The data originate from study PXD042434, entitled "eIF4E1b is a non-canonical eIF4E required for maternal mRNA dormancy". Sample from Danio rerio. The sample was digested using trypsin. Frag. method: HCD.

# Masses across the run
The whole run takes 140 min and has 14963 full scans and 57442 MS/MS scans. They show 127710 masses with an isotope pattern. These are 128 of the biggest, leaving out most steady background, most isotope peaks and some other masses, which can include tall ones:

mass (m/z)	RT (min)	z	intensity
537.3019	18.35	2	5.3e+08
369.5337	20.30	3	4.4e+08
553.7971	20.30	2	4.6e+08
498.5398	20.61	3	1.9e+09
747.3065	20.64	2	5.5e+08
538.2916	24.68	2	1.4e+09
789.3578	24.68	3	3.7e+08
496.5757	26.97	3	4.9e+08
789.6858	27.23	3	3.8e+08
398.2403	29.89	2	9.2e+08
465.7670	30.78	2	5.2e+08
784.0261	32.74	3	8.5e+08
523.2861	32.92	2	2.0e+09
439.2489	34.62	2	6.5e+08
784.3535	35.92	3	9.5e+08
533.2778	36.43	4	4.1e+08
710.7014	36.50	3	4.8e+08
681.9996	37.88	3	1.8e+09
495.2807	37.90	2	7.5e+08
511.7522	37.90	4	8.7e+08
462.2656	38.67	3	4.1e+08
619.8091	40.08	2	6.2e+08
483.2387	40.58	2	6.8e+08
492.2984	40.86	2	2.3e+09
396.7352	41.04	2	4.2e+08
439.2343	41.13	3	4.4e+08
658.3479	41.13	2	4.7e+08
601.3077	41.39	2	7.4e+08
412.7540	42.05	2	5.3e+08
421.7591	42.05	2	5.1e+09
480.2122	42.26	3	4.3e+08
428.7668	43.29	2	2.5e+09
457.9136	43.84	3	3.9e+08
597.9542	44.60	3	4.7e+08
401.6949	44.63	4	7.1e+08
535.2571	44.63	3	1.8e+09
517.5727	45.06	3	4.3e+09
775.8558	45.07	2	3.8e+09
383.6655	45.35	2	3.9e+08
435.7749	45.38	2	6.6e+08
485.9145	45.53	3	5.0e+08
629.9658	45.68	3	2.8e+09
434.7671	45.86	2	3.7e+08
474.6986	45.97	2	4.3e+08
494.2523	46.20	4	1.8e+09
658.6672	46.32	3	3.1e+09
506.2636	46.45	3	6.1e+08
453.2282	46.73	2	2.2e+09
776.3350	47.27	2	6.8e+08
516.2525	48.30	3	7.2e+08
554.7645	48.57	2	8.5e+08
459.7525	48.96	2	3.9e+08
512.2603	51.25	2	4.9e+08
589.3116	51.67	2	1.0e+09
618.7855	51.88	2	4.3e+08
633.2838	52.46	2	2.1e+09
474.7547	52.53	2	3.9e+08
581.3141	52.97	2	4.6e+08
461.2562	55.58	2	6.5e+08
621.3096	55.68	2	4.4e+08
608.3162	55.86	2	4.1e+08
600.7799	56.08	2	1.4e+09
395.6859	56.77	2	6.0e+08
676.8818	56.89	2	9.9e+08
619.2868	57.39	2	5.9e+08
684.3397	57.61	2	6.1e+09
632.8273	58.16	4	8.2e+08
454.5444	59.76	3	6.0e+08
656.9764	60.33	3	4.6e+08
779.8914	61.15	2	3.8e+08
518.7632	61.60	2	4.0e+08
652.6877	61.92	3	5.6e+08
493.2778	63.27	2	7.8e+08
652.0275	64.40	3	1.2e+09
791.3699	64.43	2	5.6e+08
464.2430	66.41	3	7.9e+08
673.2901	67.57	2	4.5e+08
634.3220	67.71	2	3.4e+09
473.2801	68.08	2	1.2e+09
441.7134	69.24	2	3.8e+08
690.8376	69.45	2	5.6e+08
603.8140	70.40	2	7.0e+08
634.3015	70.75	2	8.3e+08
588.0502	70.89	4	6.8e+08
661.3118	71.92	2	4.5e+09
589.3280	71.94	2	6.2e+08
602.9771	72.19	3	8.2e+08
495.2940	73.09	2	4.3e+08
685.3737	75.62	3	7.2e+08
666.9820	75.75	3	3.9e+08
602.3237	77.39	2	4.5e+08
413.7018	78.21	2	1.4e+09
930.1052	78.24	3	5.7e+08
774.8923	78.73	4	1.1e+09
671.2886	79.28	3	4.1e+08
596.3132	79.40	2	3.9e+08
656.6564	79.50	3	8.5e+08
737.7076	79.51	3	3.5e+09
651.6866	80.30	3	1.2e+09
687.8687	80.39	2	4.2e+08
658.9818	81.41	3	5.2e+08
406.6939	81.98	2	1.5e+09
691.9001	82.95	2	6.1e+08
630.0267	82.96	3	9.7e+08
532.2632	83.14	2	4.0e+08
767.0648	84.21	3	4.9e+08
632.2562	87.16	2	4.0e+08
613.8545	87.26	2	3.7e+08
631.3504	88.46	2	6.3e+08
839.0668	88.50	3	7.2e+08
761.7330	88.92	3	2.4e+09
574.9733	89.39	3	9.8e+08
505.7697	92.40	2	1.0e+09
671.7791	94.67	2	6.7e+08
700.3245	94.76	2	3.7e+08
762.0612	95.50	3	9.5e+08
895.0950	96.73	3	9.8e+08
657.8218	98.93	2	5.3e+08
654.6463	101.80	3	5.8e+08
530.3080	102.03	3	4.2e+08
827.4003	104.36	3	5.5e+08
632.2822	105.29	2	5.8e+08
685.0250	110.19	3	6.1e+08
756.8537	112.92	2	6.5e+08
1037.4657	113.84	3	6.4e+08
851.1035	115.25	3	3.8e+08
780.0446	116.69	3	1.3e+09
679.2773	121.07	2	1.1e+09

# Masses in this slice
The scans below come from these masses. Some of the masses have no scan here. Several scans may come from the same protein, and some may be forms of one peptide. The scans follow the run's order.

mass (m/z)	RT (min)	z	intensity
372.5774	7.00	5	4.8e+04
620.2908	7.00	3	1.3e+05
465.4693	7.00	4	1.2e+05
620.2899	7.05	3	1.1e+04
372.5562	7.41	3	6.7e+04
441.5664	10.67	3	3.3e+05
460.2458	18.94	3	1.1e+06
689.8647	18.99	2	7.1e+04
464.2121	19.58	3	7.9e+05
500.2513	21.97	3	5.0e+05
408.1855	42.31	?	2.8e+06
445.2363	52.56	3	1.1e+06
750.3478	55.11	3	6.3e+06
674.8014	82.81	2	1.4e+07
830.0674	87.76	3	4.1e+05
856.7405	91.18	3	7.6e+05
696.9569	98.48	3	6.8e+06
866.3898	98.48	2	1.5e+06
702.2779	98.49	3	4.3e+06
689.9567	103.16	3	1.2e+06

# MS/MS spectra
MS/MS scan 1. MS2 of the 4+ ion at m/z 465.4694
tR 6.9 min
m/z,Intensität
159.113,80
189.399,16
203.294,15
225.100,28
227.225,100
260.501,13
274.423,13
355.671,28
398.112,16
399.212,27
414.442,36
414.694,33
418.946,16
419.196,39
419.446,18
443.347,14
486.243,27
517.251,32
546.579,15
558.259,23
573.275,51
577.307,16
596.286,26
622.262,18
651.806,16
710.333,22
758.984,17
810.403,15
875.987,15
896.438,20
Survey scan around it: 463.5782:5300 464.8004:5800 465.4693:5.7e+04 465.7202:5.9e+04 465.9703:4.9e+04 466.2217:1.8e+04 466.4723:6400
Candidate: SVHSEQSAHSVHSSHSR (very strong, 99%)
From: Protein transport protein sec16 (sec16a, A0A8M3B225)
Assigned peaks: 159.11 = a2; 573.28 = y5; 517.25 = y9²⁺; 355.67 = y6²⁺; 225.10 = int HS; 486.24 = y4; 399.21 = y3; 596.29 = y11²⁺; 558.26 = y15³⁺; 710.33 = y6; 896.44 = y8; 418.95 = y15⁴⁺; 651.81 = y12-NH3²⁺

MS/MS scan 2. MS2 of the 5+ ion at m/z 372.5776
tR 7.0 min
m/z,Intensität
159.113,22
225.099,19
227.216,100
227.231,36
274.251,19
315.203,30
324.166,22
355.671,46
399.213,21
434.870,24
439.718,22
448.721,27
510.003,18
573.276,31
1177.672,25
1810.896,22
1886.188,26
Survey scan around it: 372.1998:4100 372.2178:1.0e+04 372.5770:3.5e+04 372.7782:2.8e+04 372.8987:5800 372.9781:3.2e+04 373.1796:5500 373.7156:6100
The same neutral mass as scan 1, at another charge and at about the same time. The peaks in common include that scan's y3, y5 and y6²⁺.
Candidate: SVHSEQSAHSVHSSHSR (strong, 90%)
From: Protein transport protein sec16 (sec16a, A0A8M3B225)
Assigned peaks: 355.67 = y6²⁺; 573.28 = y5; 448.72 = y8²⁺; 324.17 = b3; 159.11 = a2; 439.72 = y8-H2O²⁺; 399.21 = y3

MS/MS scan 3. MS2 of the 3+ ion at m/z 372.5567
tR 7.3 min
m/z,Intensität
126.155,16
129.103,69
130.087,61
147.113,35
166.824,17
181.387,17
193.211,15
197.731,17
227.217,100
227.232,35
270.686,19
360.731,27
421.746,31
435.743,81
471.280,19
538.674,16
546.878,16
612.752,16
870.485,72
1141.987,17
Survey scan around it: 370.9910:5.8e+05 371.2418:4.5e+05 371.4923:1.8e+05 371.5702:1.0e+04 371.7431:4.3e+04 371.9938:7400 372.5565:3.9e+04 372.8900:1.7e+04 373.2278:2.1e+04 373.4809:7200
Candidate: unidentified

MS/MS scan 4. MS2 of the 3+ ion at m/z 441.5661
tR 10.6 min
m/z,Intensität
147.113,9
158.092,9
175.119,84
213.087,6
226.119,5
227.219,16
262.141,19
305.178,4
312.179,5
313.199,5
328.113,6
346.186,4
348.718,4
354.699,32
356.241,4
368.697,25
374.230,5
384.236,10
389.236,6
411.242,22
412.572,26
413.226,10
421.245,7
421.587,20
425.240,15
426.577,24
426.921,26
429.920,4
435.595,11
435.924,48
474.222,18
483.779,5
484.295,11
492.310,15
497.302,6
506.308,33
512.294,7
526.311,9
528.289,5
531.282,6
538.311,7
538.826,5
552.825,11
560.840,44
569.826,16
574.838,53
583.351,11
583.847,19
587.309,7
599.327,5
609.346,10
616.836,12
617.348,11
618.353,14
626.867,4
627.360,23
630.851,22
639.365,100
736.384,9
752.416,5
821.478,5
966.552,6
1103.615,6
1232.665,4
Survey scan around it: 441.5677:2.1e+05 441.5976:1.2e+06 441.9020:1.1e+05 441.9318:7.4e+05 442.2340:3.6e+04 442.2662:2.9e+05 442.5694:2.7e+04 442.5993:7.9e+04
Candidate: RKNEAHLPDDK (strong, 90%)
From: Protein transport protein sec16 (sec16a, A0A8M3B225)
Assigned peaks: 368.70 = b6²⁺; 262.14 = y2; 474.22 = y4; 425.24 = b7²⁺; 147.11 = y1; 736.38 = b6; 587.31 = y5; 531.28 = b9²⁺; 528.29 = b4; 599.33 = b5

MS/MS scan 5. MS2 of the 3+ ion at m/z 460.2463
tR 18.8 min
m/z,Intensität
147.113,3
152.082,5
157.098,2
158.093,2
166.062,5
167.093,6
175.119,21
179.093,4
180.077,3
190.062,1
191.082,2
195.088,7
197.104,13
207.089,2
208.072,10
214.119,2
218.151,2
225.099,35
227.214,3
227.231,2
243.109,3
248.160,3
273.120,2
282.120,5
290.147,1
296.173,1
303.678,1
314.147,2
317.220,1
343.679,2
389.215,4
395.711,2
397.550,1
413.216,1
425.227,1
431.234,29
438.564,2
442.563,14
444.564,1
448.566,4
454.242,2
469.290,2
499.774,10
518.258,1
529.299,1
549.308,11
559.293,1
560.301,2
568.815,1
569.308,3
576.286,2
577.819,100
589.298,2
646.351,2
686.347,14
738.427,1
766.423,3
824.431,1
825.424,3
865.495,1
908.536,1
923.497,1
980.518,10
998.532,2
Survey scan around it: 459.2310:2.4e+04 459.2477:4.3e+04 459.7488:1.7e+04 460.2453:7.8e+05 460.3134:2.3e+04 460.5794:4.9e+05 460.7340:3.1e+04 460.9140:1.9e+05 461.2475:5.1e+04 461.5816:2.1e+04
Candidate: SHGVGVRPAEVDR (very strong, 99%)
From: Protein transport protein sec16 (sec16a, A0A8M3B225)
Assigned peaks: 577.82 = y11²⁺; 225.10 = b2; 431.23 = b9²⁺; 175.12 = y1; 686.35 = y6; 197.10 = a2; 549.31 = y10²⁺; 499.77 = y9²⁺; 195.09 = int HG; 167.09 = int HG-CO; 282.12 = b3; 389.22 = y3; 569.31 = y11-NH3²⁺; 825.42 = y7-NH3; 998.53 = y9; 157.10 = int GV; 207.09 = b2-H2O; 343.68 = y6²⁺; 158.09 = y1-NH3; 273.12 = y2-NH3; 589.30 = y5; 214.12 = int GVG; 454.24 = precursor-H2O³⁺; 646.35 = y12²⁺; 518.26 = y4; 568.82 = y11-H2O²⁺; 290.15 = y2; 413.22 = y7-NH3²⁺

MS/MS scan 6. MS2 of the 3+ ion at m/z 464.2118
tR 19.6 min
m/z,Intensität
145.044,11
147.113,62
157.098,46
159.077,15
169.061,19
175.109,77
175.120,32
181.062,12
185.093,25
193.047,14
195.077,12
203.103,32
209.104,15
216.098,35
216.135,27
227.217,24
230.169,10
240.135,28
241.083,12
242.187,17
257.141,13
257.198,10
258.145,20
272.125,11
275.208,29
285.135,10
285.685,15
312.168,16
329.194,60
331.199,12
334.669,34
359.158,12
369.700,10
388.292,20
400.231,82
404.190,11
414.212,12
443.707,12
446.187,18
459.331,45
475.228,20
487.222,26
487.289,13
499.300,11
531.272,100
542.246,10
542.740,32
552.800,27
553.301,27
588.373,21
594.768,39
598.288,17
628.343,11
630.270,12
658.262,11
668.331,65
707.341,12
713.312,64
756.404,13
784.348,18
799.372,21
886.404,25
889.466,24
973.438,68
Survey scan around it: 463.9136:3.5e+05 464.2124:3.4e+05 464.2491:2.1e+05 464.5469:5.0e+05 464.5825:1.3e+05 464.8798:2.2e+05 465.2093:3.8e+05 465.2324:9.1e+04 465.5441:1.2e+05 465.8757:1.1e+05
Candidate: TTSQSSMHMAPGR (very strong, 99%)
From: Protein transport protein sec16 (sec16a, A0A8M3B225)
Assigned peaks: 531.27 = y5; 400.23 = y4; 175.11 = a2; 973.44 = y9; 668.33 = y6; 329.19 = y3; 594.77 = y11²⁺; 216.10 = int SQ; 334.67 = y6²⁺; 175.12 = y1; 542.74 = y10-NH3²⁺; 203.10 = b2; 487.22 = y9²⁺; 185.09 = b2-H2O; 886.40 = y8; 799.37 = y7; 312.17 = y3-NH3; 443.71 = y8²⁺; 272.13 = b3-H2O; 542.25 = y10-H2O²⁺

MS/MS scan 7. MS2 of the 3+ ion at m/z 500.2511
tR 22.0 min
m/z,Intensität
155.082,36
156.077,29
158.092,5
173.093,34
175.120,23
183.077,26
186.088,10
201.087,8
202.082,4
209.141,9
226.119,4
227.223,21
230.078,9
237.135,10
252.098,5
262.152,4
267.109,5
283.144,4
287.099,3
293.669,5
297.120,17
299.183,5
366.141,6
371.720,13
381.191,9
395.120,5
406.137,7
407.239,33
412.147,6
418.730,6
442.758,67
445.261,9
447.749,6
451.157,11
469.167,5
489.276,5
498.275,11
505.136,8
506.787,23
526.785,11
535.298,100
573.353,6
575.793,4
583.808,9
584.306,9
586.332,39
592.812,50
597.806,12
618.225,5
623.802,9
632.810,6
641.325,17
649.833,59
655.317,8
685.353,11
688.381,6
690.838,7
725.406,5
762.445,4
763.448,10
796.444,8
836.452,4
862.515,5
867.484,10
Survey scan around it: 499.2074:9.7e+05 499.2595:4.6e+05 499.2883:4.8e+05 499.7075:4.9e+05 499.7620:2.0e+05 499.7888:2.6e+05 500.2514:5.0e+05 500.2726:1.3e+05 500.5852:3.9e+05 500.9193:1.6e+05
Candidate: EANDGQAARPNLSR (very strong, 99%)
From: Protein transport protein sec16 (sec16a, A0A8M3B225)
Assigned peaks: 535.30 = y10²⁺; 442.76 = y8²⁺; 649.83 = y12²⁺; 592.81 = y11²⁺; 586.33 = y5; 173.09 = a2; 407.24 = y7²⁺; 183.08 = b2-H2O; 175.12 = y1; 506.79 = y9²⁺; 641.33 = y12-NH3²⁺; 297.12 = b3-H2O; 371.72 = y6²⁺; 526.79 = y10-NH3²⁺; 498.28 = y9-NH3²⁺; 685.35 = y13²⁺; 867.48 = y8-NH3; 186.09 = int AN; 230.08 = int ND; 584.31 = y11-H2O²⁺ iso1; 583.81 = y11-H2O²⁺; 201.09 = b2; 796.44 = y7-NH3; 412.15 = b4-H2O; 469.17 = b5-H2O; 725.41 = y6-NH3; 299.18 = int AAR; 293.67 = y5²⁺; 158.09 = y1-NH3; 489.28 = y4; 202.08 = int ND-CO; 262.15 = y2; 287.10 = int NDG

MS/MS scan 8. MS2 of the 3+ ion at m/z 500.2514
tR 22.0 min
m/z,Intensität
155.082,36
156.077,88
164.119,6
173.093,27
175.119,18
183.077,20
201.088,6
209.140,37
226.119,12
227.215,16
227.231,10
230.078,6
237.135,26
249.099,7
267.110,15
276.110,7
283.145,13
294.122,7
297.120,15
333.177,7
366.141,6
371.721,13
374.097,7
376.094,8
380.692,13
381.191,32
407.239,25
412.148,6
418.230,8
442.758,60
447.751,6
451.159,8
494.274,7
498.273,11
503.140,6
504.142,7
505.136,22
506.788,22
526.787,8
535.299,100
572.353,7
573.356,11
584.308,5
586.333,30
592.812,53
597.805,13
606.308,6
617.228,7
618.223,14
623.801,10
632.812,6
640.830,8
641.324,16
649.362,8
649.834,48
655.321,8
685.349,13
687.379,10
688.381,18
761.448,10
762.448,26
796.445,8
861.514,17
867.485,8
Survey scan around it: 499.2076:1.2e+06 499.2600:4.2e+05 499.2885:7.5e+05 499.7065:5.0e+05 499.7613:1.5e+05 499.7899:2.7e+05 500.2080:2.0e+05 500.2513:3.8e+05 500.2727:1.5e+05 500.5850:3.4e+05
The same precursor as scan 7 and at about the same time. Recurring here: scan 7's y6²⁺, y7²⁺, y8²⁺, y9²⁺, y10²⁺, y11²⁺, y12²⁺ and y13²⁺.
Candidate: EANDGQAARPNLSR (very strong, 99%)
From: Protein transport protein sec16 (sec16a, A0A8M3B225)
Assigned peaks: 535.30 = y10²⁺; 442.76 = y8²⁺; 592.81 = y11²⁺; 649.83 = y12²⁺; 586.33 = y5; 173.09 = a2; 407.24 = y7²⁺; 506.79 = y9²⁺; 183.08 = b2-H2O; 175.12 = y1; 641.32 = y12-NH3²⁺; 297.12 = b3-H2O; 371.72 = y6²⁺; 685.35 = y13²⁺; 498.27 = y9-NH3²⁺; 526.79 = y10-NH3²⁺; 867.49 = y8-NH3; 640.83 = y12-H2O²⁺; 796.45 = y7-NH3; 201.09 = b2; 230.08 = int ND; 412.15 = b4-H2O

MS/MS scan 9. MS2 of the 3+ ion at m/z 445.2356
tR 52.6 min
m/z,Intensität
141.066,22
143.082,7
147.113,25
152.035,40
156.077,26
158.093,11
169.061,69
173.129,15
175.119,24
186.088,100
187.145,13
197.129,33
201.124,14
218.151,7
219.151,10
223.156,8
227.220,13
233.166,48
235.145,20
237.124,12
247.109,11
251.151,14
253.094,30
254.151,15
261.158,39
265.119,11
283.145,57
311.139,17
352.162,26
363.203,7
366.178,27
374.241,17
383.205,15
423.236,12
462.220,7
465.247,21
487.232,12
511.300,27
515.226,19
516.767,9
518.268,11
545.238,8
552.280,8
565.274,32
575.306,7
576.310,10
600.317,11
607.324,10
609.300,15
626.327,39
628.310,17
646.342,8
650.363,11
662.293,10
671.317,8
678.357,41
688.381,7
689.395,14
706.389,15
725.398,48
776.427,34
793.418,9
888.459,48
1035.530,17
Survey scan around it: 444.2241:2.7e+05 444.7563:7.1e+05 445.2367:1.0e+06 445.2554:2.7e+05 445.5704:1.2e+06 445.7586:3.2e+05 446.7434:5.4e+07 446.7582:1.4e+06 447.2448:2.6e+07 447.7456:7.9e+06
Candidate: GQIFYVDHINK (very strong, 99%)
From: WW domain-containing oxidoreductase (wwox, Q803A8)
Assigned peaks: 186.09 = b2; 169.06 = b2-NH3; 725.40 = y6; 888.46 = y7; 626.33 = y5; 261.16 = y2; 511.30 = y4; 366.18 = int DHI; 352.16 = int VDH; 147.11 = y1; 465.25 = int VDHI; 515.23 = int YVDH; 374.24 = y3; 1035.53 = y8; 609.30 = b5; 158.09 = a2; 518.27 = y8²⁺; 552.28 = int QIFY; 363.20 = y6²⁺

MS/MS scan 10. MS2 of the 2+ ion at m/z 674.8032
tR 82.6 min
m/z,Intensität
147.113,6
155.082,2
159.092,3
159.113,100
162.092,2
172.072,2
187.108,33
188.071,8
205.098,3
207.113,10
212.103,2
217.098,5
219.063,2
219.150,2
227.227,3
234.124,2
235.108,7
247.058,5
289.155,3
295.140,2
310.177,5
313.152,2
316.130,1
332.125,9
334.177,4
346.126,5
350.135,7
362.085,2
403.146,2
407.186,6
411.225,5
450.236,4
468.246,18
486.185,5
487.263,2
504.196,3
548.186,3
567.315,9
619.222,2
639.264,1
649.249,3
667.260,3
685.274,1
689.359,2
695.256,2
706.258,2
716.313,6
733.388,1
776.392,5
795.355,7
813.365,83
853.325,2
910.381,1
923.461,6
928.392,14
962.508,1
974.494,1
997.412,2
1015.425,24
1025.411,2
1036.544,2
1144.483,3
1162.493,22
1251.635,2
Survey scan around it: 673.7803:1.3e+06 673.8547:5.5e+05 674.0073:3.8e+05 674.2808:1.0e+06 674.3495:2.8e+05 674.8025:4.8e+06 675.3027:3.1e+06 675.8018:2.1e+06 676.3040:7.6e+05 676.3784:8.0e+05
Candidate: SVFSDPC[+45.9877]VGTYK (strong, 90%)
From: L-rhamnose-binding lectin ELEL-1-like (si:dkeyp-98a7.7, A0AC58IHW5)
Assigned peaks: 159.11 = a2; 813.37 = y7; 187.11 = b2; 1015.43 = y9; 1162.49 = y10; 468.25 = y4; 928.39 = y8; 207.11 = int FS-CO; 332.13 = int FSD-H2O; 567.32 = y5; 235.11 = int FS; 350.14 = int FSD; 795.36 = y7-H2O; 407.19 = y7²⁺; 716.31 = y6; 147.11 = y1; 411.23 = y3; 310.18 = y2; 217.10 = int FS-H2O; 247.06 = int PC[+45.9877]; 346.13 = int PC[+45.9877]V; 334.18 = b3; 450.24 = y4-H2O; 667.26 = int PC[+45.9877]VGTY; 504.20 = int PC[+45.9877]VGT; 1144.48 = y10-H2O; 997.41 = y9-H2O; 219.06 = int PC[+45.9877]-CO; 362.09 = int DPC[+45.9877]; 403.15 = int PC[+45.9877]VG; 910.38 = y8-H2O

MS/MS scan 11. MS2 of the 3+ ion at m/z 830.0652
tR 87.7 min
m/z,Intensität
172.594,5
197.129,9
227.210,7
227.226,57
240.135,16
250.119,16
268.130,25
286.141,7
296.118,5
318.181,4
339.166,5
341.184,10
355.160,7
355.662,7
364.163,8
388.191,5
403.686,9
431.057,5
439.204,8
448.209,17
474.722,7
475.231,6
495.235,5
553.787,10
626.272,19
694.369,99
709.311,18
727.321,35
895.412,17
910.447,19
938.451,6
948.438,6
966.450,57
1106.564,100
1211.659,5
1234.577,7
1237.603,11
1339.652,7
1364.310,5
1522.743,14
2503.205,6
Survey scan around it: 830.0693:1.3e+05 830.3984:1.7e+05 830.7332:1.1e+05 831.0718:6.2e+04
Candidate: HGAASAMTPAAPSTMPVTDPFAFGR (strong, 90%)
From: Protein transport protein sec16 (sec16a, A0A8M3B225)
Assigned peaks: 1106.56 = y10; 694.37 = y6; 966.45 = b11; 727.32 = b8; 268.13 = int PST-H2O; 626.27 = b7; 910.45 = y8; 709.31 = b8-H2O; 895.41 = b10; 448.21 = b10²⁺; 240.14 = int PAA; 1522.74 = y14; 1237.60 = y11; 553.79 = y10²⁺; 341.18 = int TPAA; 403.69 = b9-H2O²⁺; 197.13 = int PV; 439.20 = b10-H2O²⁺; 364.16 = b8²⁺; 286.14 = int PST; 474.72 = b11-H2O²⁺; 355.16 = b8-H2O²⁺; 948.44 = b11-H2O; 938.45 = a11; 495.24 = b6

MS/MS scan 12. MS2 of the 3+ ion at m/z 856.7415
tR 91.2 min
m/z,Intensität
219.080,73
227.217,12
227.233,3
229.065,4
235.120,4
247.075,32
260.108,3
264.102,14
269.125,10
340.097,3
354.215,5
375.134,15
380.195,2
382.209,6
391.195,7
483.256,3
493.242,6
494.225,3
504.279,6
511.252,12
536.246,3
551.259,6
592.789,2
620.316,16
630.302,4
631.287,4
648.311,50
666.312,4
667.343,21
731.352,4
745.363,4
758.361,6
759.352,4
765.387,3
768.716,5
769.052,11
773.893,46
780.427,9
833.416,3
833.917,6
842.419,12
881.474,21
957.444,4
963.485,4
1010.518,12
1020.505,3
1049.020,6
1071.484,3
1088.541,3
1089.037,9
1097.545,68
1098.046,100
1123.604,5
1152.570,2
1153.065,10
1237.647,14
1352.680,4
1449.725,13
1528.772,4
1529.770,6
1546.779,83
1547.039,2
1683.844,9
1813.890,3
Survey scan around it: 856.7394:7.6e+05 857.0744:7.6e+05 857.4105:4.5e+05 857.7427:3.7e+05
Candidate: DMQPGNLEHPPDNLETIYLSER (very strong, 99%)
From: Protein transport protein sec16 (sec16a, A0A8M3B225)
Assigned peaks: 1098.05 = y19²⁺ iso1; 1546.78 = y13; 219.08 = a2; 1097.55 = y19²⁺; 648.31 = int PGNLEH; 773.89 = y13²⁺; 247.08 = b2; 667.34 = y5; 881.47 = y7; 375.13 = b3; 1237.65 = y10; 1449.73 = y12; 511.25 = int PGNLE; 1010.52 = y8; 842.42 = y14²⁺; 1153.07 = y20-NH3²⁺; 269.13 = int PGN; 780.43 = y6; 1089.04 = y19-NH3²⁺; 1683.84 = y14; 391.20 = y3; 382.21 = int PGNL; 1049.02 = y18²⁺; 504.28 = y4; 833.92 = y14-NH3²⁺; 1529.77 = y13-H2O iso1; 1123.60 = y9; 963.49 = y16²⁺; 1352.68 = y11; 666.31 = int PPDNLE; 1528.77 = y13-H2O; 229.07 = b2-H2O; 235.12 = int HP; 833.42 = y14-H2O²⁺; 260.11 = int MQ; 1020.51 = y17²⁺; 765.39 = y13-NH3²⁺; 1088.54 = y19-H2O²⁺; 1152.57 = y20-H2O²⁺; 380.20 = int LEH

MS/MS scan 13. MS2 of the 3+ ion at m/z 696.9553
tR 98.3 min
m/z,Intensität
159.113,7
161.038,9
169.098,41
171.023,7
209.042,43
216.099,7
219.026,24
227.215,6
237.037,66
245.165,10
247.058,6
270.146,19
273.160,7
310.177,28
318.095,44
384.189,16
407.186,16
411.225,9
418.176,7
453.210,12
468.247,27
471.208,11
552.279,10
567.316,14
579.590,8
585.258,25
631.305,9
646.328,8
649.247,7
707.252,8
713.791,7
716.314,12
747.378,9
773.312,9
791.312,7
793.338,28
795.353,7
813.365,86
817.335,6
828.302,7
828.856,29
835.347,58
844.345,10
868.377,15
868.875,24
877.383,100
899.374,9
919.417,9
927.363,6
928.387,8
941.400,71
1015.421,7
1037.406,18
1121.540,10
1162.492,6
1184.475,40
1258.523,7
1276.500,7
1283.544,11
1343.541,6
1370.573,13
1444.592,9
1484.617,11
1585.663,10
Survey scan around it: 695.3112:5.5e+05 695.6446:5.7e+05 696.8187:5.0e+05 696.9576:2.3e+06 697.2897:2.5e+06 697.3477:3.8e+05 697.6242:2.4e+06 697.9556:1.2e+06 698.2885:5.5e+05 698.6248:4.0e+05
Candidate: no reliable match

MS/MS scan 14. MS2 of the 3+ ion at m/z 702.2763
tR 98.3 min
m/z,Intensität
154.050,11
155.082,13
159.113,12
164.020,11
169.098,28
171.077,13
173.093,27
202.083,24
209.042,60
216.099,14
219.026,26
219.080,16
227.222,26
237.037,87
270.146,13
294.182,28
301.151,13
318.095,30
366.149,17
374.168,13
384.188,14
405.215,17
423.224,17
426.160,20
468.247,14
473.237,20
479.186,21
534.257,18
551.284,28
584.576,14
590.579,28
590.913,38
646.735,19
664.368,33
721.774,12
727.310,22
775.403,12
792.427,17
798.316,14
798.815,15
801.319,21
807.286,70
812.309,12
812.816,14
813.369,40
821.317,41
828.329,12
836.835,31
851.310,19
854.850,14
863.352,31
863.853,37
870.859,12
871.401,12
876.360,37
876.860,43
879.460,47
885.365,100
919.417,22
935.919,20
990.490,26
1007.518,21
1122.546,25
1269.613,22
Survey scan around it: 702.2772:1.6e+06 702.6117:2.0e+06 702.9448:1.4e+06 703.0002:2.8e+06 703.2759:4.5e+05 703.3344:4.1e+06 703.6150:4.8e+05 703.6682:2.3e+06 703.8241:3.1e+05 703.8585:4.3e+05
Candidate: C(+45.99)SVPATNSVFSDPC(+45.99)VGTYK, carrying a calcium ion in place of two protons (+37.947 Da) at an undetermined site (weak, 40%)
From: L-rhamnose-binding lectin ELEL-1-like (si:dkeyp-98a7.7, A0AC58IHW5), if the peptide is right
Assigned peaks: 885.37 = y16²⁺; 237.04 = b2; 209.04 = a2; 876.86 = y16-NH3²⁺; 813.37 = y7; 590.91 = y16³⁺ iso1; 876.36 = y16-H2O²⁺; 836.84 = y15²⁺; 318.10 = b3-H2O; 590.58 = y16³⁺; 219.03 = b2-H2O; 801.32 = y14²⁺; 384.19 = int PATN; 468.25 = y4; 374.17 = int ATNS; 270.15 = int PAT; 301.15 = int NSV; 828.33 = y15-NH3²⁺

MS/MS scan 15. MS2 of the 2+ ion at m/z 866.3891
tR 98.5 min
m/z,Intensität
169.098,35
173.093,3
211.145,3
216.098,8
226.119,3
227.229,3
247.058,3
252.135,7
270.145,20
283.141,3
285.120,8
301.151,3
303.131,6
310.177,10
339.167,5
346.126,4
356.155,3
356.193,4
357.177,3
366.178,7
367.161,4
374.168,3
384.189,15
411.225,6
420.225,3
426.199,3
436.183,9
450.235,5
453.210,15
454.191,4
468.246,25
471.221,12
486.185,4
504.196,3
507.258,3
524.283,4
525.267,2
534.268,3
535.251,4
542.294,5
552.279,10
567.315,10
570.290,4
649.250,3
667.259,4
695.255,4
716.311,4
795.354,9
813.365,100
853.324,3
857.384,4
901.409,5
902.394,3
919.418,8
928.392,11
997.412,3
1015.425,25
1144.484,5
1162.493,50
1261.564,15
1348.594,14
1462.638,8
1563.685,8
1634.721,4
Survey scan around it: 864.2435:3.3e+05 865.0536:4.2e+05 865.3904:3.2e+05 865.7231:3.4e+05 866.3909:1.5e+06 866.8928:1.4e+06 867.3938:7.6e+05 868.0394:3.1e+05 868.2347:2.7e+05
Against scan 10, this peptide measures about 383.17 Da heavier. The peaks in common include that scan's y3, y4, y5, y6, y7, y8, y9 and y10. Moved by the same mass: that scan's b2 to 570.29 (b6 here).
Candidate: PATNSVFSDPC[+45.9877]VGTYK (strong, 90%)
From: L-rhamnose-binding lectin ELEL-1-like (si:dkeyp-98a7.7, A0AC58IHW5)
Assigned peaks: 813.37 = y7; 1162.49 = y10; 169.10 = b2; 1015.43 = y9; 468.25 = y4; 270.15 = b3; 384.19 = b4; 453.21 = b5-H2O; 1261.56 = y11; 1348.59 = y12; 471.22 = b5; 928.39 = y8; 552.28 = b6-H2O; 310.18 = y2; 567.32 = y5; 795.35 = y7-H2O; 1462.64 = y13; 285.12 = int TNS-H2O; 216.10 = int TN; 919.42 = b9; 1563.69 = y14; 366.18 = b4-H2O; 252.14 = b3-H2O; 411.23 = y3; 303.13 = int TNS; 542.29 = a6; 450.24 = y4-H2O; 1144.48 = y10-H2O; 901.41 = b9-H2O; 857.38 = precursor-H2O²⁺; 1634.72 = y15; 346.13 = int PC[+45.9877]V; 570.29 = b6; 667.26 = int PC[+45.9877]VGTY; 367.16 = b4-NH3; 356.19 = a4; 716.31 = y6; 454.19 = b5-NH3; 247.06 = int PC[+45.9877]; 301.15 = int NSV; 504.20 = int PC[+45.9877]VGT; 283.14 = int NSV-H2O; 173.09 = int AT; 374.17 = int ATNS; 997.41 = y9-H2O; 902.39 = b9-NH3

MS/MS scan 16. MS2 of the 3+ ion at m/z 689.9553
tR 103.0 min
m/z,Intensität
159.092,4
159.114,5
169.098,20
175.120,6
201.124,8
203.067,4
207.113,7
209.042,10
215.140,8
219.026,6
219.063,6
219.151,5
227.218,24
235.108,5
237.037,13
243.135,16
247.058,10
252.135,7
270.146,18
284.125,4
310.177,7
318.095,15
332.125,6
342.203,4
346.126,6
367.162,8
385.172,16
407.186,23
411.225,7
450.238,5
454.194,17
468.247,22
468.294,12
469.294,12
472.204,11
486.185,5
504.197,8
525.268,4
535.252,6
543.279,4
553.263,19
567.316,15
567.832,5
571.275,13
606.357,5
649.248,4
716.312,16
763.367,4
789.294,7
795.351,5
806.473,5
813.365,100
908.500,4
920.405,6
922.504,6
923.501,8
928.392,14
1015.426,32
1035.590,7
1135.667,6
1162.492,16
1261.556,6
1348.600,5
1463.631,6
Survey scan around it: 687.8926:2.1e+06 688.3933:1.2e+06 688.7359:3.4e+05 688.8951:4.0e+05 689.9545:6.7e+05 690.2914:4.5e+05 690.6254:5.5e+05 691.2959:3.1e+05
Relative to scan 15, the neutral mass is about 336.08 Da heavier. Shared peaks include that scan's y5, y6, y7, y8, y9, y10, y11 and y12.
Candidate: C[+45.9877]SVPATN[+0.9840]SVFSDPC[+45.9877]VGTYK (strong, 85%)
From: L-rhamnose-binding lectin ELEL-1-like (si:dkeyp-98a7.7, A0AC58IHW5)
Assigned peaks: 813.37 = y7; 1015.43 = y9; 407.19 = y7²⁺; 468.25 = y4; 169.10 = int PA; 270.15 = int PAT; 1162.49 = y10; 385.17 = int PATN[+0.9840]; 716.31 = y6; 318.10 = b3-H2O; 567.32 = y5; 928.39 = y8; 571.28 = int PATN[+0.9840]SV; 237.04 = b2; 472.20 = int PATN[+0.9840]S; 209.04 = a2; 247.06 = int PC[+45.9877]; 504.20 = b5; 310.18 = y2; 207.11 = int FS-CO; 789.29 = b8-H2O; 411.23 = y3; 252.14 = int PAT-H2O; 219.03 = b2-H2O; 219.06 = int PC[+45.9877]-CO; 1463.63 = y13; 346.13 = int PC[+45.9877]V; 1261.56 = y11; 1348.60 = y12; 235.11 = int FS; 486.19 = b5-H2O; 795.35 = y7-H2O; 450.24 = y4-H2O; 203.07 = int N[+0.9840]S

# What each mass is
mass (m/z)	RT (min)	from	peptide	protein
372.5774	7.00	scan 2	SVHSEQSAHSVHSSHSR	sec16a
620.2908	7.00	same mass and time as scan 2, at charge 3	SVHSEQSAHSVHSSHSR	sec16a
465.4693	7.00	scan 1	SVHSEQSAHSVHSSHSR	sec16a
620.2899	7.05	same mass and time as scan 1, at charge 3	SVHSEQSAHSVHSSHSR	sec16a
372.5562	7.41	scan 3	not assigned	-
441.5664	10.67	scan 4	RKNEAHLPDDK	sec16a
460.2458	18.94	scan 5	SHGVGVRPAEVDR	sec16a
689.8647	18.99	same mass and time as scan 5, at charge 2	SHGVGVRPAEVDR	sec16a
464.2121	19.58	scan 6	TTSQSSMHMAPGR	sec16a
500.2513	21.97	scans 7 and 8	EANDGQAARPNLSR	sec16a
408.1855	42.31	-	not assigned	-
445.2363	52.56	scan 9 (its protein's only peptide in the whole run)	GQIFYVDHINK	wwox (rests on one peptide)
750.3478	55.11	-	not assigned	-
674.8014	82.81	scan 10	SVFSDPC[+45.9877]VGTYK	si:dkeyp-98a7.7
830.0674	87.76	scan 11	HGAASAMTPAAPSTMPVTDPFAFGR	sec16a
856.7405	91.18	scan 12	DMQPGNLEHPPDNLETIYLSER	sec16a
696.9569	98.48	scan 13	not assigned	-
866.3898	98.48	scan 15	PATNSVFSDPC[+45.9877]VGTYK	si:dkeyp-98a7.7
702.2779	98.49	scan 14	C(+45.99)SVPATNSVFSDPC(+45.99)VGTYK, carrying a calcium ion in place of two protons (+37.947 Da) at an undetermined site (only a guess)	si:dkeyp-98a7.7, if the peptide is right
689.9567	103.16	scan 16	C[+45.9877]SVPATN[+0.9840]SVFSDPC[+45.9877]VGTYK	si:dkeyp-98a7.7

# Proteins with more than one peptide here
- Scans 1, 2, 4, 5, 6, 7, 8, 11 and 12: 7 peptides of Protein transport protein sec16 (sec16a, A0A8M3B225). These scans cover residues 33-57, 513-525, 536-557, 747-760, 1143-1159, 1870-1882 and 1947-1957 of its 2183 residues.
- Scans 10, 15 and 16: 3 peptides of L-rhamnose-binding lectin ELEL-1-like (si:dkeyp-98a7.7, A0AC58IHW5). These scans cover residues 97-115 of its 128 residues. Scan 14 may belong here too.